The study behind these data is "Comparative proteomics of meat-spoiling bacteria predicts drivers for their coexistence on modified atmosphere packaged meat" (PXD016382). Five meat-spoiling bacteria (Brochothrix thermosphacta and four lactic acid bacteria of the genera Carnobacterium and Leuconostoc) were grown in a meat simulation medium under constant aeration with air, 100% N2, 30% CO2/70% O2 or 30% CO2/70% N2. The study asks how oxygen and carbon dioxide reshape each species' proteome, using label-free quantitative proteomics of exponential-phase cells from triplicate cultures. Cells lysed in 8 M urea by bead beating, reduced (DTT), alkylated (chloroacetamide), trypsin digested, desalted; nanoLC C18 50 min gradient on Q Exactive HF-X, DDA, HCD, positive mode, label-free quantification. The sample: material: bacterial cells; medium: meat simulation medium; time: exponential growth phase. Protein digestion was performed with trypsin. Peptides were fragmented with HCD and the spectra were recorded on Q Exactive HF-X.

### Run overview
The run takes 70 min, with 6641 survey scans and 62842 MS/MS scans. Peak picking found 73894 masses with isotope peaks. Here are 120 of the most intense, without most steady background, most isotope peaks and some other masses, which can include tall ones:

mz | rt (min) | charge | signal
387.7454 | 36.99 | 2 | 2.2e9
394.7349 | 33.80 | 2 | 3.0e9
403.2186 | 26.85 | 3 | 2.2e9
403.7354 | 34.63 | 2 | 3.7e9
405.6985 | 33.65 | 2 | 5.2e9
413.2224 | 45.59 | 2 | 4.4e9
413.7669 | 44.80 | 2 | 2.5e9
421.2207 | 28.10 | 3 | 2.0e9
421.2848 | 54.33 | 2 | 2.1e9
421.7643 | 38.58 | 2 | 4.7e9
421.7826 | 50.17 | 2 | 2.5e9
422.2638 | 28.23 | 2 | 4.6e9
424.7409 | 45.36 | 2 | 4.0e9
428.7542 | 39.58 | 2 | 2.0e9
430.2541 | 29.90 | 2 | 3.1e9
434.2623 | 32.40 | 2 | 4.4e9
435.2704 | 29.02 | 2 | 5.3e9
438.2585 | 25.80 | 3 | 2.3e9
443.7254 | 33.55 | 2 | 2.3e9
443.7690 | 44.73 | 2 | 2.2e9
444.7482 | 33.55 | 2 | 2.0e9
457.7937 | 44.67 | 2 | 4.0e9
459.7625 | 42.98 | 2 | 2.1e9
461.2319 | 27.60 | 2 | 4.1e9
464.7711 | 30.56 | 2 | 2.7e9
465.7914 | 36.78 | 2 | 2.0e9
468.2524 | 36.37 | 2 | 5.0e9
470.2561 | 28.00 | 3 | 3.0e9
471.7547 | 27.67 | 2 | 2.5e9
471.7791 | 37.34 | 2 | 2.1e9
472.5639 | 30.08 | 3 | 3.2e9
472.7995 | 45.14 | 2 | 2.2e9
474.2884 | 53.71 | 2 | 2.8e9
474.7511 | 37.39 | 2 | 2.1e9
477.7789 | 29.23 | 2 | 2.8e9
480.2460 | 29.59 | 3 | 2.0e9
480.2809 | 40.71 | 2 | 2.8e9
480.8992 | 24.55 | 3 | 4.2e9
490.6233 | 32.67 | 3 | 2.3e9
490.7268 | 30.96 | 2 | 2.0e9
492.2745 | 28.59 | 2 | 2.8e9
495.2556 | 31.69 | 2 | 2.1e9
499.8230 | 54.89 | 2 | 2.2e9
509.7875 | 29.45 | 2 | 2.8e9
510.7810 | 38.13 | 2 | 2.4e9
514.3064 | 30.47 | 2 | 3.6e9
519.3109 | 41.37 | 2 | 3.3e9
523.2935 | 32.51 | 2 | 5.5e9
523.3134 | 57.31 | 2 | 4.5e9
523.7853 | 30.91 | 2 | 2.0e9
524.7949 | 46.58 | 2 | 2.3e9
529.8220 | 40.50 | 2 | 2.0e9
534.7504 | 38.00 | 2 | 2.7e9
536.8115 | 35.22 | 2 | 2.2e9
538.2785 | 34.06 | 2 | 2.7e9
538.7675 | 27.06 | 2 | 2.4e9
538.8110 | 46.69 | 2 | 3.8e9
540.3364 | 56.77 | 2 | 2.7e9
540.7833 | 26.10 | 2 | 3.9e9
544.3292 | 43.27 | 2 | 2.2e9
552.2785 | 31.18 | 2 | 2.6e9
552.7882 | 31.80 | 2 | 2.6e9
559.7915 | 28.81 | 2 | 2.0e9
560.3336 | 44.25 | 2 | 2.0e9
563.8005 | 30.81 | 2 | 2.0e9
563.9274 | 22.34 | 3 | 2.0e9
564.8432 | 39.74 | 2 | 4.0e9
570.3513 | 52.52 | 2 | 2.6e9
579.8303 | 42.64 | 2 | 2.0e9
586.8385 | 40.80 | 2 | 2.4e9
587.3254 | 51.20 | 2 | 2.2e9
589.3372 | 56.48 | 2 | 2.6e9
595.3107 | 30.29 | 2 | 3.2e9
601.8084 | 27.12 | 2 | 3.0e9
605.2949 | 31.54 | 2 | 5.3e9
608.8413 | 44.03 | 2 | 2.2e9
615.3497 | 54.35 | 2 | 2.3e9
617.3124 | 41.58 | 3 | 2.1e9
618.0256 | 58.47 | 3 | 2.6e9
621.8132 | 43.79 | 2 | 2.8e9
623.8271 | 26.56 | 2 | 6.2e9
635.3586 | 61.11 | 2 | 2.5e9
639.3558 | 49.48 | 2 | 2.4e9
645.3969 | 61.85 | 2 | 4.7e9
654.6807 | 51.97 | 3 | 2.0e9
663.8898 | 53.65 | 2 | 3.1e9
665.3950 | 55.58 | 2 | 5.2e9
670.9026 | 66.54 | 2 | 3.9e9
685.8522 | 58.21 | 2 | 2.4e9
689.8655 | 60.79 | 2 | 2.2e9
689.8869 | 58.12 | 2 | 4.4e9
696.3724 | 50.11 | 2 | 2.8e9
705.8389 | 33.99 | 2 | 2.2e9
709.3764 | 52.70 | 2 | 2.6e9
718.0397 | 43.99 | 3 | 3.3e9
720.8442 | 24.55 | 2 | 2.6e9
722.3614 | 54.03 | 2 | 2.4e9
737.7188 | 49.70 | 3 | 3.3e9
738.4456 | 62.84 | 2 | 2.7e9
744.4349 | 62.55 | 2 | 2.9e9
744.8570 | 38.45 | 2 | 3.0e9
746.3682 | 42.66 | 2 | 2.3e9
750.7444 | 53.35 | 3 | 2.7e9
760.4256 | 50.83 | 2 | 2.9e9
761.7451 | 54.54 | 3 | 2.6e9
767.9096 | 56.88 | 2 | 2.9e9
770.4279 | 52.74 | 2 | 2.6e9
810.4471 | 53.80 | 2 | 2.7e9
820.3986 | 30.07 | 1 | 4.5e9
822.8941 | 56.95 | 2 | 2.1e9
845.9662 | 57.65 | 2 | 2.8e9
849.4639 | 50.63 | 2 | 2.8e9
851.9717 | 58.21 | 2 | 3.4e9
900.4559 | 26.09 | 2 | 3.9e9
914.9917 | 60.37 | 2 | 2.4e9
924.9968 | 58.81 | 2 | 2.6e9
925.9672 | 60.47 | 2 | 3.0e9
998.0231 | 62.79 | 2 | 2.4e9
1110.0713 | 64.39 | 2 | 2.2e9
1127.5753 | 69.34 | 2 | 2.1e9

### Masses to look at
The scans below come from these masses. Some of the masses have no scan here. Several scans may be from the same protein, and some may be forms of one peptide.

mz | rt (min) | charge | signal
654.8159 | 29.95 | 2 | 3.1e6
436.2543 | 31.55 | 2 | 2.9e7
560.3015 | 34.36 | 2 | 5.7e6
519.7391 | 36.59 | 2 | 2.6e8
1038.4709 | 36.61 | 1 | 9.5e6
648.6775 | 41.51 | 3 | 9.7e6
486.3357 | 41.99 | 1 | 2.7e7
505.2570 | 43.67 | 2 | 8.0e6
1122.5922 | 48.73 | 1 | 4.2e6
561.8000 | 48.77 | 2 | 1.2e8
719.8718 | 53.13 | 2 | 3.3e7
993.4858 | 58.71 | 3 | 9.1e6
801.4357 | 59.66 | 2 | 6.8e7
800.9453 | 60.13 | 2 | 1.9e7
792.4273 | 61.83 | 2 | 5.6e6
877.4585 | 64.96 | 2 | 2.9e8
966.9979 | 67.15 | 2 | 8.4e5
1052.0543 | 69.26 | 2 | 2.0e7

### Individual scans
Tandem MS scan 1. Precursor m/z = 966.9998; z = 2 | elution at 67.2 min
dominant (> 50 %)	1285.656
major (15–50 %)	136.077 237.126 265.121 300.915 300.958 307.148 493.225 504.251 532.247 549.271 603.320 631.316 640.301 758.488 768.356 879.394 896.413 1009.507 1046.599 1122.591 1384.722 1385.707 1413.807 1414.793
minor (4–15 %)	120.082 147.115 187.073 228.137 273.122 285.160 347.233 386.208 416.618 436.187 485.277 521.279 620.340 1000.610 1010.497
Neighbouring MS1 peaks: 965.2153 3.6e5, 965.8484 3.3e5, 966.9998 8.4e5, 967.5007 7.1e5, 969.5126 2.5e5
Proposed sequence: YTGNLVYLIQGAFWC[Carbamidomethyl]K
Confidence in the match: 99%
Other possibilities: -
Peak identities:
* 1285.66 = y(10)
* 768.36 = y(6)
* 1384.72 = y(11)
* 1009.51 = y(8)
* 1122.59 = y(9)
* 307.15 = y(2)
* 549.27 = b(5)
* 493.23 = y(3)
* 896.41 = y(7)
* 265.12 = b(2)
* 640.30 = y(4)
* 237.13 = a(2)
* 631.32 = b(6)-NH3
* 879.39 = y(7)-NH3
* 136.08 = Imm-Y
* 532.25 = b(5)-NH3
* 147.12 = y(1)
* 386.21 = TGNL internal
* 521.28 = a(5)
* 273.12 = TGN internal
* 436.19 = b(4)
* 120.08 = Imm-F
* 228.14 = NL internal
* 285.16 = GNL internal

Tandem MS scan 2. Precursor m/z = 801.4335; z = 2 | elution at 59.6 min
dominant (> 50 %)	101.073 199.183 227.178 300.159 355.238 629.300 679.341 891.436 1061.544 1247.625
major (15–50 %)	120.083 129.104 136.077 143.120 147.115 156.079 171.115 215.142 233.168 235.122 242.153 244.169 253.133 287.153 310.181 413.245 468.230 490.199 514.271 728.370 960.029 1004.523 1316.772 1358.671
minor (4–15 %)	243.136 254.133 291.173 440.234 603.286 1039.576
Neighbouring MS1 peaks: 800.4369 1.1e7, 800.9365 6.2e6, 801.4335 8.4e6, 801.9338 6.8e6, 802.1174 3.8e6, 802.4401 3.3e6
Proposed sequence: IIQWGLYVN[Deamidated]GFYK
Confidence in the match: 99%
Other possibilities: -
Peak identities:
* 199.18 = a(2)
* 629.30 = y(5)
* 1061.54 = y(9)
* 355.24 = b(3)
* 101.07 = Imm-Q
* 1247.63 = y(10)
* 227.18 = b(2)
* 891.44 = y(7)
* 514.27 = y(4)
* 136.08 = Imm-Y
* 728.37 = y(6)
* 143.12 = GL-CO internal
* 171.12 = GL internal
* 242.15 = IQ internal
* 120.08 = Imm-F
* 147.12 = y(1)
* 1004.52 = y(8)
* 129.10 = y(1)-H2O
* 310.18 = y(2)

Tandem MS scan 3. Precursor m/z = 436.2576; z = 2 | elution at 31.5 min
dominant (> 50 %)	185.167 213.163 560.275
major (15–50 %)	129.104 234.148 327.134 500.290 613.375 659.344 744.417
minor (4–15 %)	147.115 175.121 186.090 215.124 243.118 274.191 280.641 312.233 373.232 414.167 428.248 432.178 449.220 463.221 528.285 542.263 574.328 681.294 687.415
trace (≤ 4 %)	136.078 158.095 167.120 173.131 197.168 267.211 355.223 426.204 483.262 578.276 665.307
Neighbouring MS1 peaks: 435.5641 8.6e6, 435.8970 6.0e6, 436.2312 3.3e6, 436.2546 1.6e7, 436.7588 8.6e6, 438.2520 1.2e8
Proposed sequence: VLVPGGDSK
Confidence in the match: 90%
Other possibilities: -
Peak identities:
* 560.28 = y(6)
* 213.16 = b(2)
* 185.17 = a(2)
* 129.10 = y(1)-H2O
* 659.34 = y(7)
* 327.13 = PGGD internal
* 234.15 = y(2)
* 280.64 = y(6)++
* 463.22 = y(5)
* 542.26 = y(6)-H2O
* 414.17 = PGGDS internal
* 147.12 = y(1)
* 312.23 = b(3)

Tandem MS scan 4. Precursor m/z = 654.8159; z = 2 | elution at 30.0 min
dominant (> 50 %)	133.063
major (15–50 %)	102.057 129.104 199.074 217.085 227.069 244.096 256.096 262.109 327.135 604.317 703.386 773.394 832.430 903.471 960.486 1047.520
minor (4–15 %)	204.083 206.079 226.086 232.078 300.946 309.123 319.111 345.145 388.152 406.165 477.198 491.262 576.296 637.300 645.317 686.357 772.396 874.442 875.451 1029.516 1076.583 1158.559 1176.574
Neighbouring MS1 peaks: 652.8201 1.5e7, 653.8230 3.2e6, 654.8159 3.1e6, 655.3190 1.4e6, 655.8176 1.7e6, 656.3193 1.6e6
Proposed sequence: KFEQAVEAGSEN
Confidence in the match: 99%
Other possibilities: -
Peak identities:
* 133.06 = y(1)
* 244.10 = y(2)-H2O
* 703.39 = b(6)
* 832.43 = b(7)
* 102.06 = Imm-E
* 217.09 = SE internal
* 1047.52 = b(10)
* 199.07 = SE-H2O internal
* 903.47 = b(8)
* 604.32 = b(5)
* 262.11 = y(2)
* 960.49 = b(9)
* 1176.57 = b(11)
* 1029.52 = b(10)-H2O
* 345.15 = EAGS internal
* 477.20 = y(5)
* 406.17 = y(4)
* 388.15 = y(4)-H2O
* 1158.56 = b(11)-H2O
* 686.36 = b(6)-NH3

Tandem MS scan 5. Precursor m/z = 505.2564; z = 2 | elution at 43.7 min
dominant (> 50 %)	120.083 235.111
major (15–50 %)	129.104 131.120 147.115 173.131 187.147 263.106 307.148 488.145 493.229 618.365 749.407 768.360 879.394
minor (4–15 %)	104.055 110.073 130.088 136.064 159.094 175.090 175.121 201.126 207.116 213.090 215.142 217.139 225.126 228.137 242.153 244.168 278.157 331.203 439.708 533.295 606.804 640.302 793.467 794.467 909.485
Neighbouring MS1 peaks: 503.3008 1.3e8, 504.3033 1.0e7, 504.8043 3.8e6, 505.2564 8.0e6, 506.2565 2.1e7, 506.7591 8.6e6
Compared with scan 1, this peptide measures about 923.49 Da lighter. The peaks in common include scan 1's y(1), y(2), y(3), y(4) and y(6).
Proposed sequence: IQGAFWC[Carbamidomethyl]K
Confidence in the match: 99%
Other possibilities: -
Peak identities:
* 120.08 = Imm-F
* 768.36 = y(6)
* 307.15 = y(2)
* 129.10 = y(1)-H2O
* 147.12 = y(1)
* 493.23 = y(3)
* 879.39 = y(7)-NH3
* 242.15 = b(2)
* 159.09 = Imm-W
* 225.13 = b(2)-NH3
* 130.09 = y(1)-NH3
* 640.30 = y(4)

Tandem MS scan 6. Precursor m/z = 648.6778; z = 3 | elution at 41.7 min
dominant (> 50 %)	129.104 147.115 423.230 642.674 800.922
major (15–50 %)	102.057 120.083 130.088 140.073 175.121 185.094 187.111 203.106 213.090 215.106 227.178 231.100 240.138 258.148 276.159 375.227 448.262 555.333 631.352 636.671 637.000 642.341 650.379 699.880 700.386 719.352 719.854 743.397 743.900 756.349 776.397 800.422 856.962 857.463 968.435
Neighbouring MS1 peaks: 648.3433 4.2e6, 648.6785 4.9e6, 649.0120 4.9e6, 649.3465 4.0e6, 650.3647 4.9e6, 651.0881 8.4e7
Proposed sequence: ETINSHYDRLPEIVEK as its M+1 isotope
Confidence in the match: 90%
Other possibilities: -
Peak identities:
* 642.67 = parent-H2O+++ isotope
* 129.10 = y(1)-H2O
* 147.12 = y(1)
* 800.92 = y(13)++ isotope
* 276.16 = y(2)
* 258.15 = y(2)-H2O
* 213.09 = b(2)-H2O
* 130.09 = y(1)-NH3
* 642.34 = parent-H2O+++
* 857.46 = y(14)++ isotope
* 800.42 = y(13)++
* 102.06 = a(1)
* 719.85 = b(12)-H2O++ isotope
* 743.90 = y(12)++ isotope
* 719.35 = b(12)-H2O++
* 203.11 = a(2)
* 743.40 = y(12)++
* 231.10 = b(2)
* 631.35 = y(10)++
* 700.39 = y(11)++ isotope
* 856.96 = y(14)++
* 699.88 = y(11)++
* 375.23 = y(3)

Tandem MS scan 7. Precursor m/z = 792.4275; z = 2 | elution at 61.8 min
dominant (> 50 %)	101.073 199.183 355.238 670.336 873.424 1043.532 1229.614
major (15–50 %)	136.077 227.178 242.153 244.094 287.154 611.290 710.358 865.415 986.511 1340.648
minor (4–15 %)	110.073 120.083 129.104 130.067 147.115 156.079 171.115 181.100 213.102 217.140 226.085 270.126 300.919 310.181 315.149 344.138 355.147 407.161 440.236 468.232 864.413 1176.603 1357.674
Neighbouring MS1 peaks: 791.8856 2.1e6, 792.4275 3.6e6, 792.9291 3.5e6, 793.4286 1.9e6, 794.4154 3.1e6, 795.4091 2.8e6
Relative to scan 2, the neutral mass is about 18.01 Da lighter. The peaks in common include scan 2's b(2), b(3), y(1) and y(2). Shifted by that mass: scan 2's y(5) to 611.29, y(6) to 710.36, y(7) to 873.42, y(8) to 986.51, y(9) to 1043.53.
Proposed sequence: IIQWGLYVN[Ammonia-loss]GFYK
Confidence in the match: 70%
Other possibilities: -
Peak identities:
* 1043.53 = y(9)
* 199.18 = a(2)
* 1229.61 = y(10)
* 873.42 = y(7)
* 355.24 = b(3)
* 101.07 = Imm-Q
* 227.18 = b(2)
* 710.36 = y(6)
* 136.08 = Imm-Y
* 611.29 = y(5)
* 1340.65 = y(11)-NH3
* 986.51 = y(8)
* 242.15 = IQ internal
* 287.15 = QW-CO internal
* 310.18 = y(2)
* 1357.67 = y(11)
* 147.12 = y(1)
* 129.10 = y(1)-H2O
* 120.08 = Imm-F
* 315.15 = QW internal
* 171.12 = GL internal

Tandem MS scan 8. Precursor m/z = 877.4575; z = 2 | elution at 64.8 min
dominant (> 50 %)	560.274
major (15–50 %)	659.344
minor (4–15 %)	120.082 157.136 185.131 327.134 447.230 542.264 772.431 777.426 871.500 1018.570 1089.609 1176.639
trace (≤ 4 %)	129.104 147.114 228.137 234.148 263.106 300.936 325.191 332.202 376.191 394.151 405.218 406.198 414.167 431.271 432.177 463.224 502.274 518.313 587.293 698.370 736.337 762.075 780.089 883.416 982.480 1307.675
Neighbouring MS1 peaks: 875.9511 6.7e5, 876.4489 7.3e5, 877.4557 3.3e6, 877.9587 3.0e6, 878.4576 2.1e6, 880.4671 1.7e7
Relative to scan 3, the neutral mass is about 882.40 Da heavier. Shared peaks include scan 3's y(1), y(2), y(5), y(6) and y(7).
Proposed sequence: ALFDMSAFVLVPGGDSK
Confidence in the match: 99%
Other possibilities: -
Peak identities:
* 560.27 = y(6)
* 659.34 = y(7)
* 772.43 = y(8)
* 185.13 = b(2)
* 120.08 = Imm-F
* 157.14 = a(2)
* 1018.57 = y(10)
* 871.50 = y(9)
* 327.13 = PGGD internal
* 1176.64 = y(12)
* 447.23 = b(4)
* 542.26 = y(6)-H2O
* 1089.61 = y(11)
* 376.19 = LFD internal
* 263.11 = FD internal
* 982.48 = b(9)
* 234.15 = y(2)
* 463.22 = y(5)
* 883.42 = b(8)
* 736.34 = b(7)
* 414.17 = PGGDS internal
* 332.20 = b(3)
* 405.22 = SAFV internal
* 129.10 = y(1)-H2O
* 394.15 = FDM internal
* 1307.68 = y(13)
* 147.11 = y(1)
* 431.27 = AFVL internal
* 406.20 = y(4)

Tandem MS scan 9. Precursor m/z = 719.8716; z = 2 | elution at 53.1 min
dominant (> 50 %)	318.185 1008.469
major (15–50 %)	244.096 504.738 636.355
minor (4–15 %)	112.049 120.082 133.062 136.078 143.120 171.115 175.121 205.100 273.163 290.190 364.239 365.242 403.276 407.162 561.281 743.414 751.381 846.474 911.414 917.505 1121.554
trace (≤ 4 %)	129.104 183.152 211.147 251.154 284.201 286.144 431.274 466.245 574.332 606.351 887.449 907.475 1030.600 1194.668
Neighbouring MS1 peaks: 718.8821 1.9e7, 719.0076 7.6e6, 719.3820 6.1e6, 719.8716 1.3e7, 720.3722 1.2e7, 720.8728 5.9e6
Proposed sequence: FGILPC[Carbamidomethyl]DGIYQR
Confidence in the match: 99%
Other possibilities: -
Peak identities:
* 1008.47 = y(8)
* 318.19 = b(3)
* 504.74 = y(8)++
* 636.36 = y(5)
* 205.10 = b(2)
* 1121.55 = y(9)
* 120.08 = Imm-F
* 911.41 = y(7)
* 561.28 = y(9)++
* 403.28 = a(4)
* 751.38 = y(6)
* 143.12 = GI-CO internal
* 175.12 = y(1)
* 136.08 = Imm-Y
* 171.12 = GI internal
* 290.19 = a(3)
* 466.25 = y(3)
* 183.15 = LP-CO internal
* 211.15 = LP internal
* 284.20 = GIL internal
* 286.14 = DGI internal
* 431.27 = b(4)

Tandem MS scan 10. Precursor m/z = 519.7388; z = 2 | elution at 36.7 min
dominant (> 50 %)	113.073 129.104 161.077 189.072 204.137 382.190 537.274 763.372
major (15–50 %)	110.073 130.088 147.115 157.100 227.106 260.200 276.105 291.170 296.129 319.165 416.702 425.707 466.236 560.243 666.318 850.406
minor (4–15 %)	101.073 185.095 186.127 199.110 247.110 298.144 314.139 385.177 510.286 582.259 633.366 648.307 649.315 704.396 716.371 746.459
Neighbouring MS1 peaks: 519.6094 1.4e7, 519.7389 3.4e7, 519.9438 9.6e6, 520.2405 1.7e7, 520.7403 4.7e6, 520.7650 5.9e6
Proposed sequence: GMSPEAFDGK
Confidence in the match: 99%
Other possibilities: -
Peak identities:
* 382.19 = y(7)++
* 763.37 = y(7)
* 204.14 = y(2)
* 189.07 = b(2)
* 161.08 = a(2)
* 129.10 = y(1)-H2O
* 537.27 = y(5)
* 850.41 = y(8)
* 666.32 = y(6)
* 147.12 = y(1)
* 560.24 = PEAFD internal
* 276.11 = b(3)
* 466.24 = y(4)
* 319.17 = y(3)
* 425.71 = y(8)++
* 130.09 = y(1)-NH3
* 227.11 = PE internal
* 416.70 = y(8)-H2O++
* 157.10 = SP-CO internal
* 296.13 = SPE-H2O internal
* 185.10 = SP internal
* 298.14 = PEA internal
* 199.11 = PE-CO internal
* 314.14 = SPE internal
* 648.31 = y(6)-H2O
* 385.18 = SPEA internal
* 186.13 = y(2)-H2O

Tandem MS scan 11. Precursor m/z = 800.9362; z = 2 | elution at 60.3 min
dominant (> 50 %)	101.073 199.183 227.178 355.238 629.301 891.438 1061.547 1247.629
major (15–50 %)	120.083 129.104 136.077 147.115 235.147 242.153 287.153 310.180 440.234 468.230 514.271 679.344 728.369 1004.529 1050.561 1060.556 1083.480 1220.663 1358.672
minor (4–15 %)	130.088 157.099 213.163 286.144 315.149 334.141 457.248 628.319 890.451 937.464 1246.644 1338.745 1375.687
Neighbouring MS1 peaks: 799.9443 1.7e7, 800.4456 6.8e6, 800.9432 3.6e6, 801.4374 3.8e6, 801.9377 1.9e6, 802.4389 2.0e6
Relative to scan 2, the neutral mass is about 0.99 Da lighter. Recurring here: scan 2's b(2), b(3), y(1), y(2) and y(4). Moved by the same mass: that scan's y(5) to 628.32, y(7) to 890.45, y(9) to 1060.56, y(10) to 1246.64.
Proposed sequence: IIQWGLYVNGFYK
Confidence in the match: 90%
Other possibilities: -
Peak identities:
* 199.18 = a(2)
* 355.24 = b(3)
* 227.18 = b(2)
* 101.07 = Imm-Q
* 679.34 = y(11)-NH3++
* 514.27 = y(4)
* 136.08 = Imm-Y
* 120.08 = Imm-F
* 242.15 = IQ internal
* 1060.56 = y(9)
* 147.12 = y(1)
* 310.18 = y(2)
* 287.15 = QW-CO internal
* 129.10 = y(1)-H2O
* 1246.64 = y(10)
* 890.45 = y(7)
* 315.15 = QW internal
* 457.25 = y(3)
* 628.32 = y(5)
* 130.09 = y(1)-NH3

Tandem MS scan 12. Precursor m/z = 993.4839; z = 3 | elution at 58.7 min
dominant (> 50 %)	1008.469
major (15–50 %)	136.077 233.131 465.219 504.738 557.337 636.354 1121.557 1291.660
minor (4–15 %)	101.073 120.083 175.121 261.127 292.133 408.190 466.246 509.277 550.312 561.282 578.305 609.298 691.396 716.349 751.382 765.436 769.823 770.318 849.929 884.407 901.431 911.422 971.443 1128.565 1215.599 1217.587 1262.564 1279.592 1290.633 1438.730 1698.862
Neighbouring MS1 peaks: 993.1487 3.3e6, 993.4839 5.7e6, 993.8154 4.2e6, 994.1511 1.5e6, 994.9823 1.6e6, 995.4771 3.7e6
Proposed sequence: TMQQNLNASYQPYFGILPC[Carbamidomethyl]DGIYQR as its M+1 isotope
Confidence in the match: 90%
Other possibilities: -
Peak identities:
* 1008.47 = y(8)
* 1121.56 = y(9)
* 504.74 = y(8)++
* 636.35 = y(5)
* 233.13 = PY-CO internal
* 1291.66 = y(11)
* 136.08 = Imm-Y
* 465.22 = PYFG internal
* 261.13 = PY internal
* 1279.59 = b(11)
* 716.35 = b(6)
* 578.31 = PYFGI internal
* 466.25 = y(3)
* 901.43 = b(8)
* 120.08 = Imm-F
* 561.28 = y(9)++
* 101.07 = Imm-Q
* 1438.73 = y(12)
* 292.13 = YQ internal
* 175.12 = y(1)
* 751.38 = y(6)
* 911.42 = y(7)
* 1698.86 = y(14)
* 1262.56 = b(11)-NH3
* 884.41 = b(8)-NH3
* 971.44 = b(9)-NH3
* 849.93 = y(14)++

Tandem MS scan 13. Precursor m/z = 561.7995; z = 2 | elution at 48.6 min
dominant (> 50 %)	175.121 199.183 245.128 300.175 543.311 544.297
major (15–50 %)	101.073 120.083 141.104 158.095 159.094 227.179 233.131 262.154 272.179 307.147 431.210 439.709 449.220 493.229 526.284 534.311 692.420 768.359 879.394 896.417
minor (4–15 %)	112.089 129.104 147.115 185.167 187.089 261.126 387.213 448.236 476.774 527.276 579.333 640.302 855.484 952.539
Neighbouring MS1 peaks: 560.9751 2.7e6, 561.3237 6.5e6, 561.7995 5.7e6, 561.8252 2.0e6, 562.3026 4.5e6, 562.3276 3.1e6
Relative to scan 5, the neutral mass is about 113.09 Da heavier. The peaks in common include that scan's y(1), y(2), y(3), y(4) and y(6).
Proposed sequence: LIQGAFWC[Carbamidomethyl]K
Confidence in the match: 99%
Other possibilities: -
Peak identities:
* 199.18 = a(2)
* 879.39 = y(7)-NH3
* 768.36 = y(6)
* 307.15 = y(2)
* 120.08 = Imm-F
* 493.23 = y(3)
* 101.07 = Imm-Q
* 227.18 = b(2)
* 896.42 = y(7)
* 159.09 = Imm-W
* 129.10 = y(1)-H2O
* 640.30 = y(4)
* 147.12 = y(1)

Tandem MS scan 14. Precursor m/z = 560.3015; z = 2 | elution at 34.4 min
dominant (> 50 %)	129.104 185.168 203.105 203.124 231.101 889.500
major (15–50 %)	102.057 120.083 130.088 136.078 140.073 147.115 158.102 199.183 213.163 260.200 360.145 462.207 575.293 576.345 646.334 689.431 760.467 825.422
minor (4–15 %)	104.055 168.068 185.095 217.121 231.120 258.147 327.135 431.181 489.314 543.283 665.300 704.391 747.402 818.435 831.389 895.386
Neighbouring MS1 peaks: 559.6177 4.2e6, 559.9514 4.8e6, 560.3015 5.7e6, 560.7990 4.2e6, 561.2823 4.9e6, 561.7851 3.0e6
Proposed sequence: TEEAISTLQK
Confidence in the match: 90%
Other possibilities: -
Peak identities:
* 203.11 = a(2)
* 889.50 = y(8)
* 231.10 = b(2)
* 129.10 = y(1)-H2O
* 576.35 = y(5)
* 147.12 = y(1)
* 760.47 = y(7)
* 689.43 = y(6)
* 360.15 = b(3)
* 130.09 = y(1)-NH3
* 102.06 = Imm-E
* 431.18 = b(4)
* 489.31 = y(4)
* 258.15 = y(2)-NH3

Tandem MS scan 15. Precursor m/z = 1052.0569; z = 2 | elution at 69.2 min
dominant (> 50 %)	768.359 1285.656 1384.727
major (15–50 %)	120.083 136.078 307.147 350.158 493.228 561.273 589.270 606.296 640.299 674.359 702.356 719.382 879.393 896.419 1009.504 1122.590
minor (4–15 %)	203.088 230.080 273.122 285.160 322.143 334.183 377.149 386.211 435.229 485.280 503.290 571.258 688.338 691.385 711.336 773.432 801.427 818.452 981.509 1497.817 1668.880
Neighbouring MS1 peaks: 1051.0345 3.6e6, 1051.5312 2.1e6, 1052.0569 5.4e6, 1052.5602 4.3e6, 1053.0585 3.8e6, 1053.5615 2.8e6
Against scan 1, the neutral mass is about 170.11 Da heavier. Recurring here: scan 1's y(3), y(4), y(6), y(7), y(8), y(9), y(10) and y(11). Shifted by that mass: scan 1's b(2) to 435.23 (b(4) here), b(4) to 606.30 (b(6) here), b(5) to 719.38 (b(7) here).
Proposed sequence: IGYTGNLVYLIQGAFWC[Carbamidomethyl]K
Confidence in the match: 99%
Other possibilities: -
Peak identities:
* 1285.66 = y(10)
* 1384.73 = y(11)
* 768.36 = y(6)
* 1009.50 = y(8)
* 589.27 = b(6)-NH3
* 1122.59 = y(9)
* 136.08 = Imm-Y
* 493.23 = y(3)
* 307.15 = y(2)
* 896.42 = y(7)
* 640.30 = y(4)
* 879.39 = y(7)-NH3
* 702.36 = b(7)-NH3
* 606.30 = b(6)
* 719.38 = b(7)
* 120.08 = Imm-F
* 1497.82 = y(12)
* 801.43 = b(8)-NH3
* 386.21 = TGNL internal
* 1668.88 = y(14)
* 711.34 = y(5)
* 818.45 = b(8)
* 273.12 = TGN internal
* 322.14 = GYT internal
* 334.18 = b(3)
* 435.23 = b(4)
* 285.16 = GNL internal
* 691.39 = a(7)
* 981.51 = b(9)

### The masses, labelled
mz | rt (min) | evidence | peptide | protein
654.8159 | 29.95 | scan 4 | KFEQAVEAGSEN | rpsT
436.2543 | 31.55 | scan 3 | VLVPGGDSK | Peptidoglycan binding-like domain-containing protein (A0A1Z5AWZ8)
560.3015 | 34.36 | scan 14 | TEEAISTLQK | Peptidoglycan binding-like domain-containing protein (A0A1Z5AWZ8)
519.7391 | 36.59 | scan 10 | GMSPEAFDGK | Peptidoglycan binding-like domain-containing protein (A0A1Z5AWZ8)
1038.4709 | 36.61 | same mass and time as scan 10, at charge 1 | GMSPEAFDGK | Peptidoglycan binding-like domain-containing protein (A0A1Z5AWZ8)
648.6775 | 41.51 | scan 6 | ETINSHYDRLPEIVEK as its M+1 isotope | -
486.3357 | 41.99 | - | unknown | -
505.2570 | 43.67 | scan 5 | IQGAFWC[Carbamidomethyl]K | Peptidoglycan binding-like domain-containing protein (A0A1Z5AWZ8)
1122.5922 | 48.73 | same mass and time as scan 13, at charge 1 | LIQGAFWC[Carbamidomethyl]K | Peptidoglycan binding-like domain-containing protein (A0A1Z5AWZ8)
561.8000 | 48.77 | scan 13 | LIQGAFWC[Carbamidomethyl]K | Peptidoglycan binding-like domain-containing protein (A0A1Z5AWZ8)
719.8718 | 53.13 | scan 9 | FGILPC[Carbamidomethyl]DGIYQR | Peptidoglycan binding-like domain-containing protein (A0A1Z5AWZ8)
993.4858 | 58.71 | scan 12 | TMQQNLNASYQPYFGILPC[Carbamidomethyl]DGIYQR as its M+1 isotope | Peptidoglycan binding-like domain-containing protein (A0A1Z5AWZ8)
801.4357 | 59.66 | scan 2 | IIQWGLYVN[Deamidated]GFYK | Peptidoglycan binding-like domain-containing protein (A0A1Z5AWZ8)
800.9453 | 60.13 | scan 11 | IIQWGLYVNGFYK | Peptidoglycan binding-like domain-containing protein (A0A1Z5AWZ8)
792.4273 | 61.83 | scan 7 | IIQWGLYVN[Ammonia-loss]GFYK (uncertain) | Peptidoglycan binding-like domain-containing protein (A0A1Z5AWZ8), if the peptide is right
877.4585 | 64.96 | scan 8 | ALFDMSAFVLVPGGDSK | Peptidoglycan binding-like domain-containing protein (A0A1Z5AWZ8)
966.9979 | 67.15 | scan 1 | YTGNLVYLIQGAFWC[Carbamidomethyl]K | Peptidoglycan binding-like domain-containing protein (A0A1Z5AWZ8)
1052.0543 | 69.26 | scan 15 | IGYTGNLVYLIQGAFWC[Carbamidomethyl]K | Peptidoglycan binding-like domain-containing protein (A0A1Z5AWZ8)

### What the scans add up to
- Scans 1, 2, 3, 5, 8, 9, 10, 11, 12, 13, 14 and 15: 11 peptides of Peptidoglycan binding-like domain-containing protein (BN424_mp0034, A0A1Z5AWZ8). These scans cover residues 6-33, 38-47, 64-80, 83-107 and 154-166 of its 177 residues. Scan 7 may belong here too.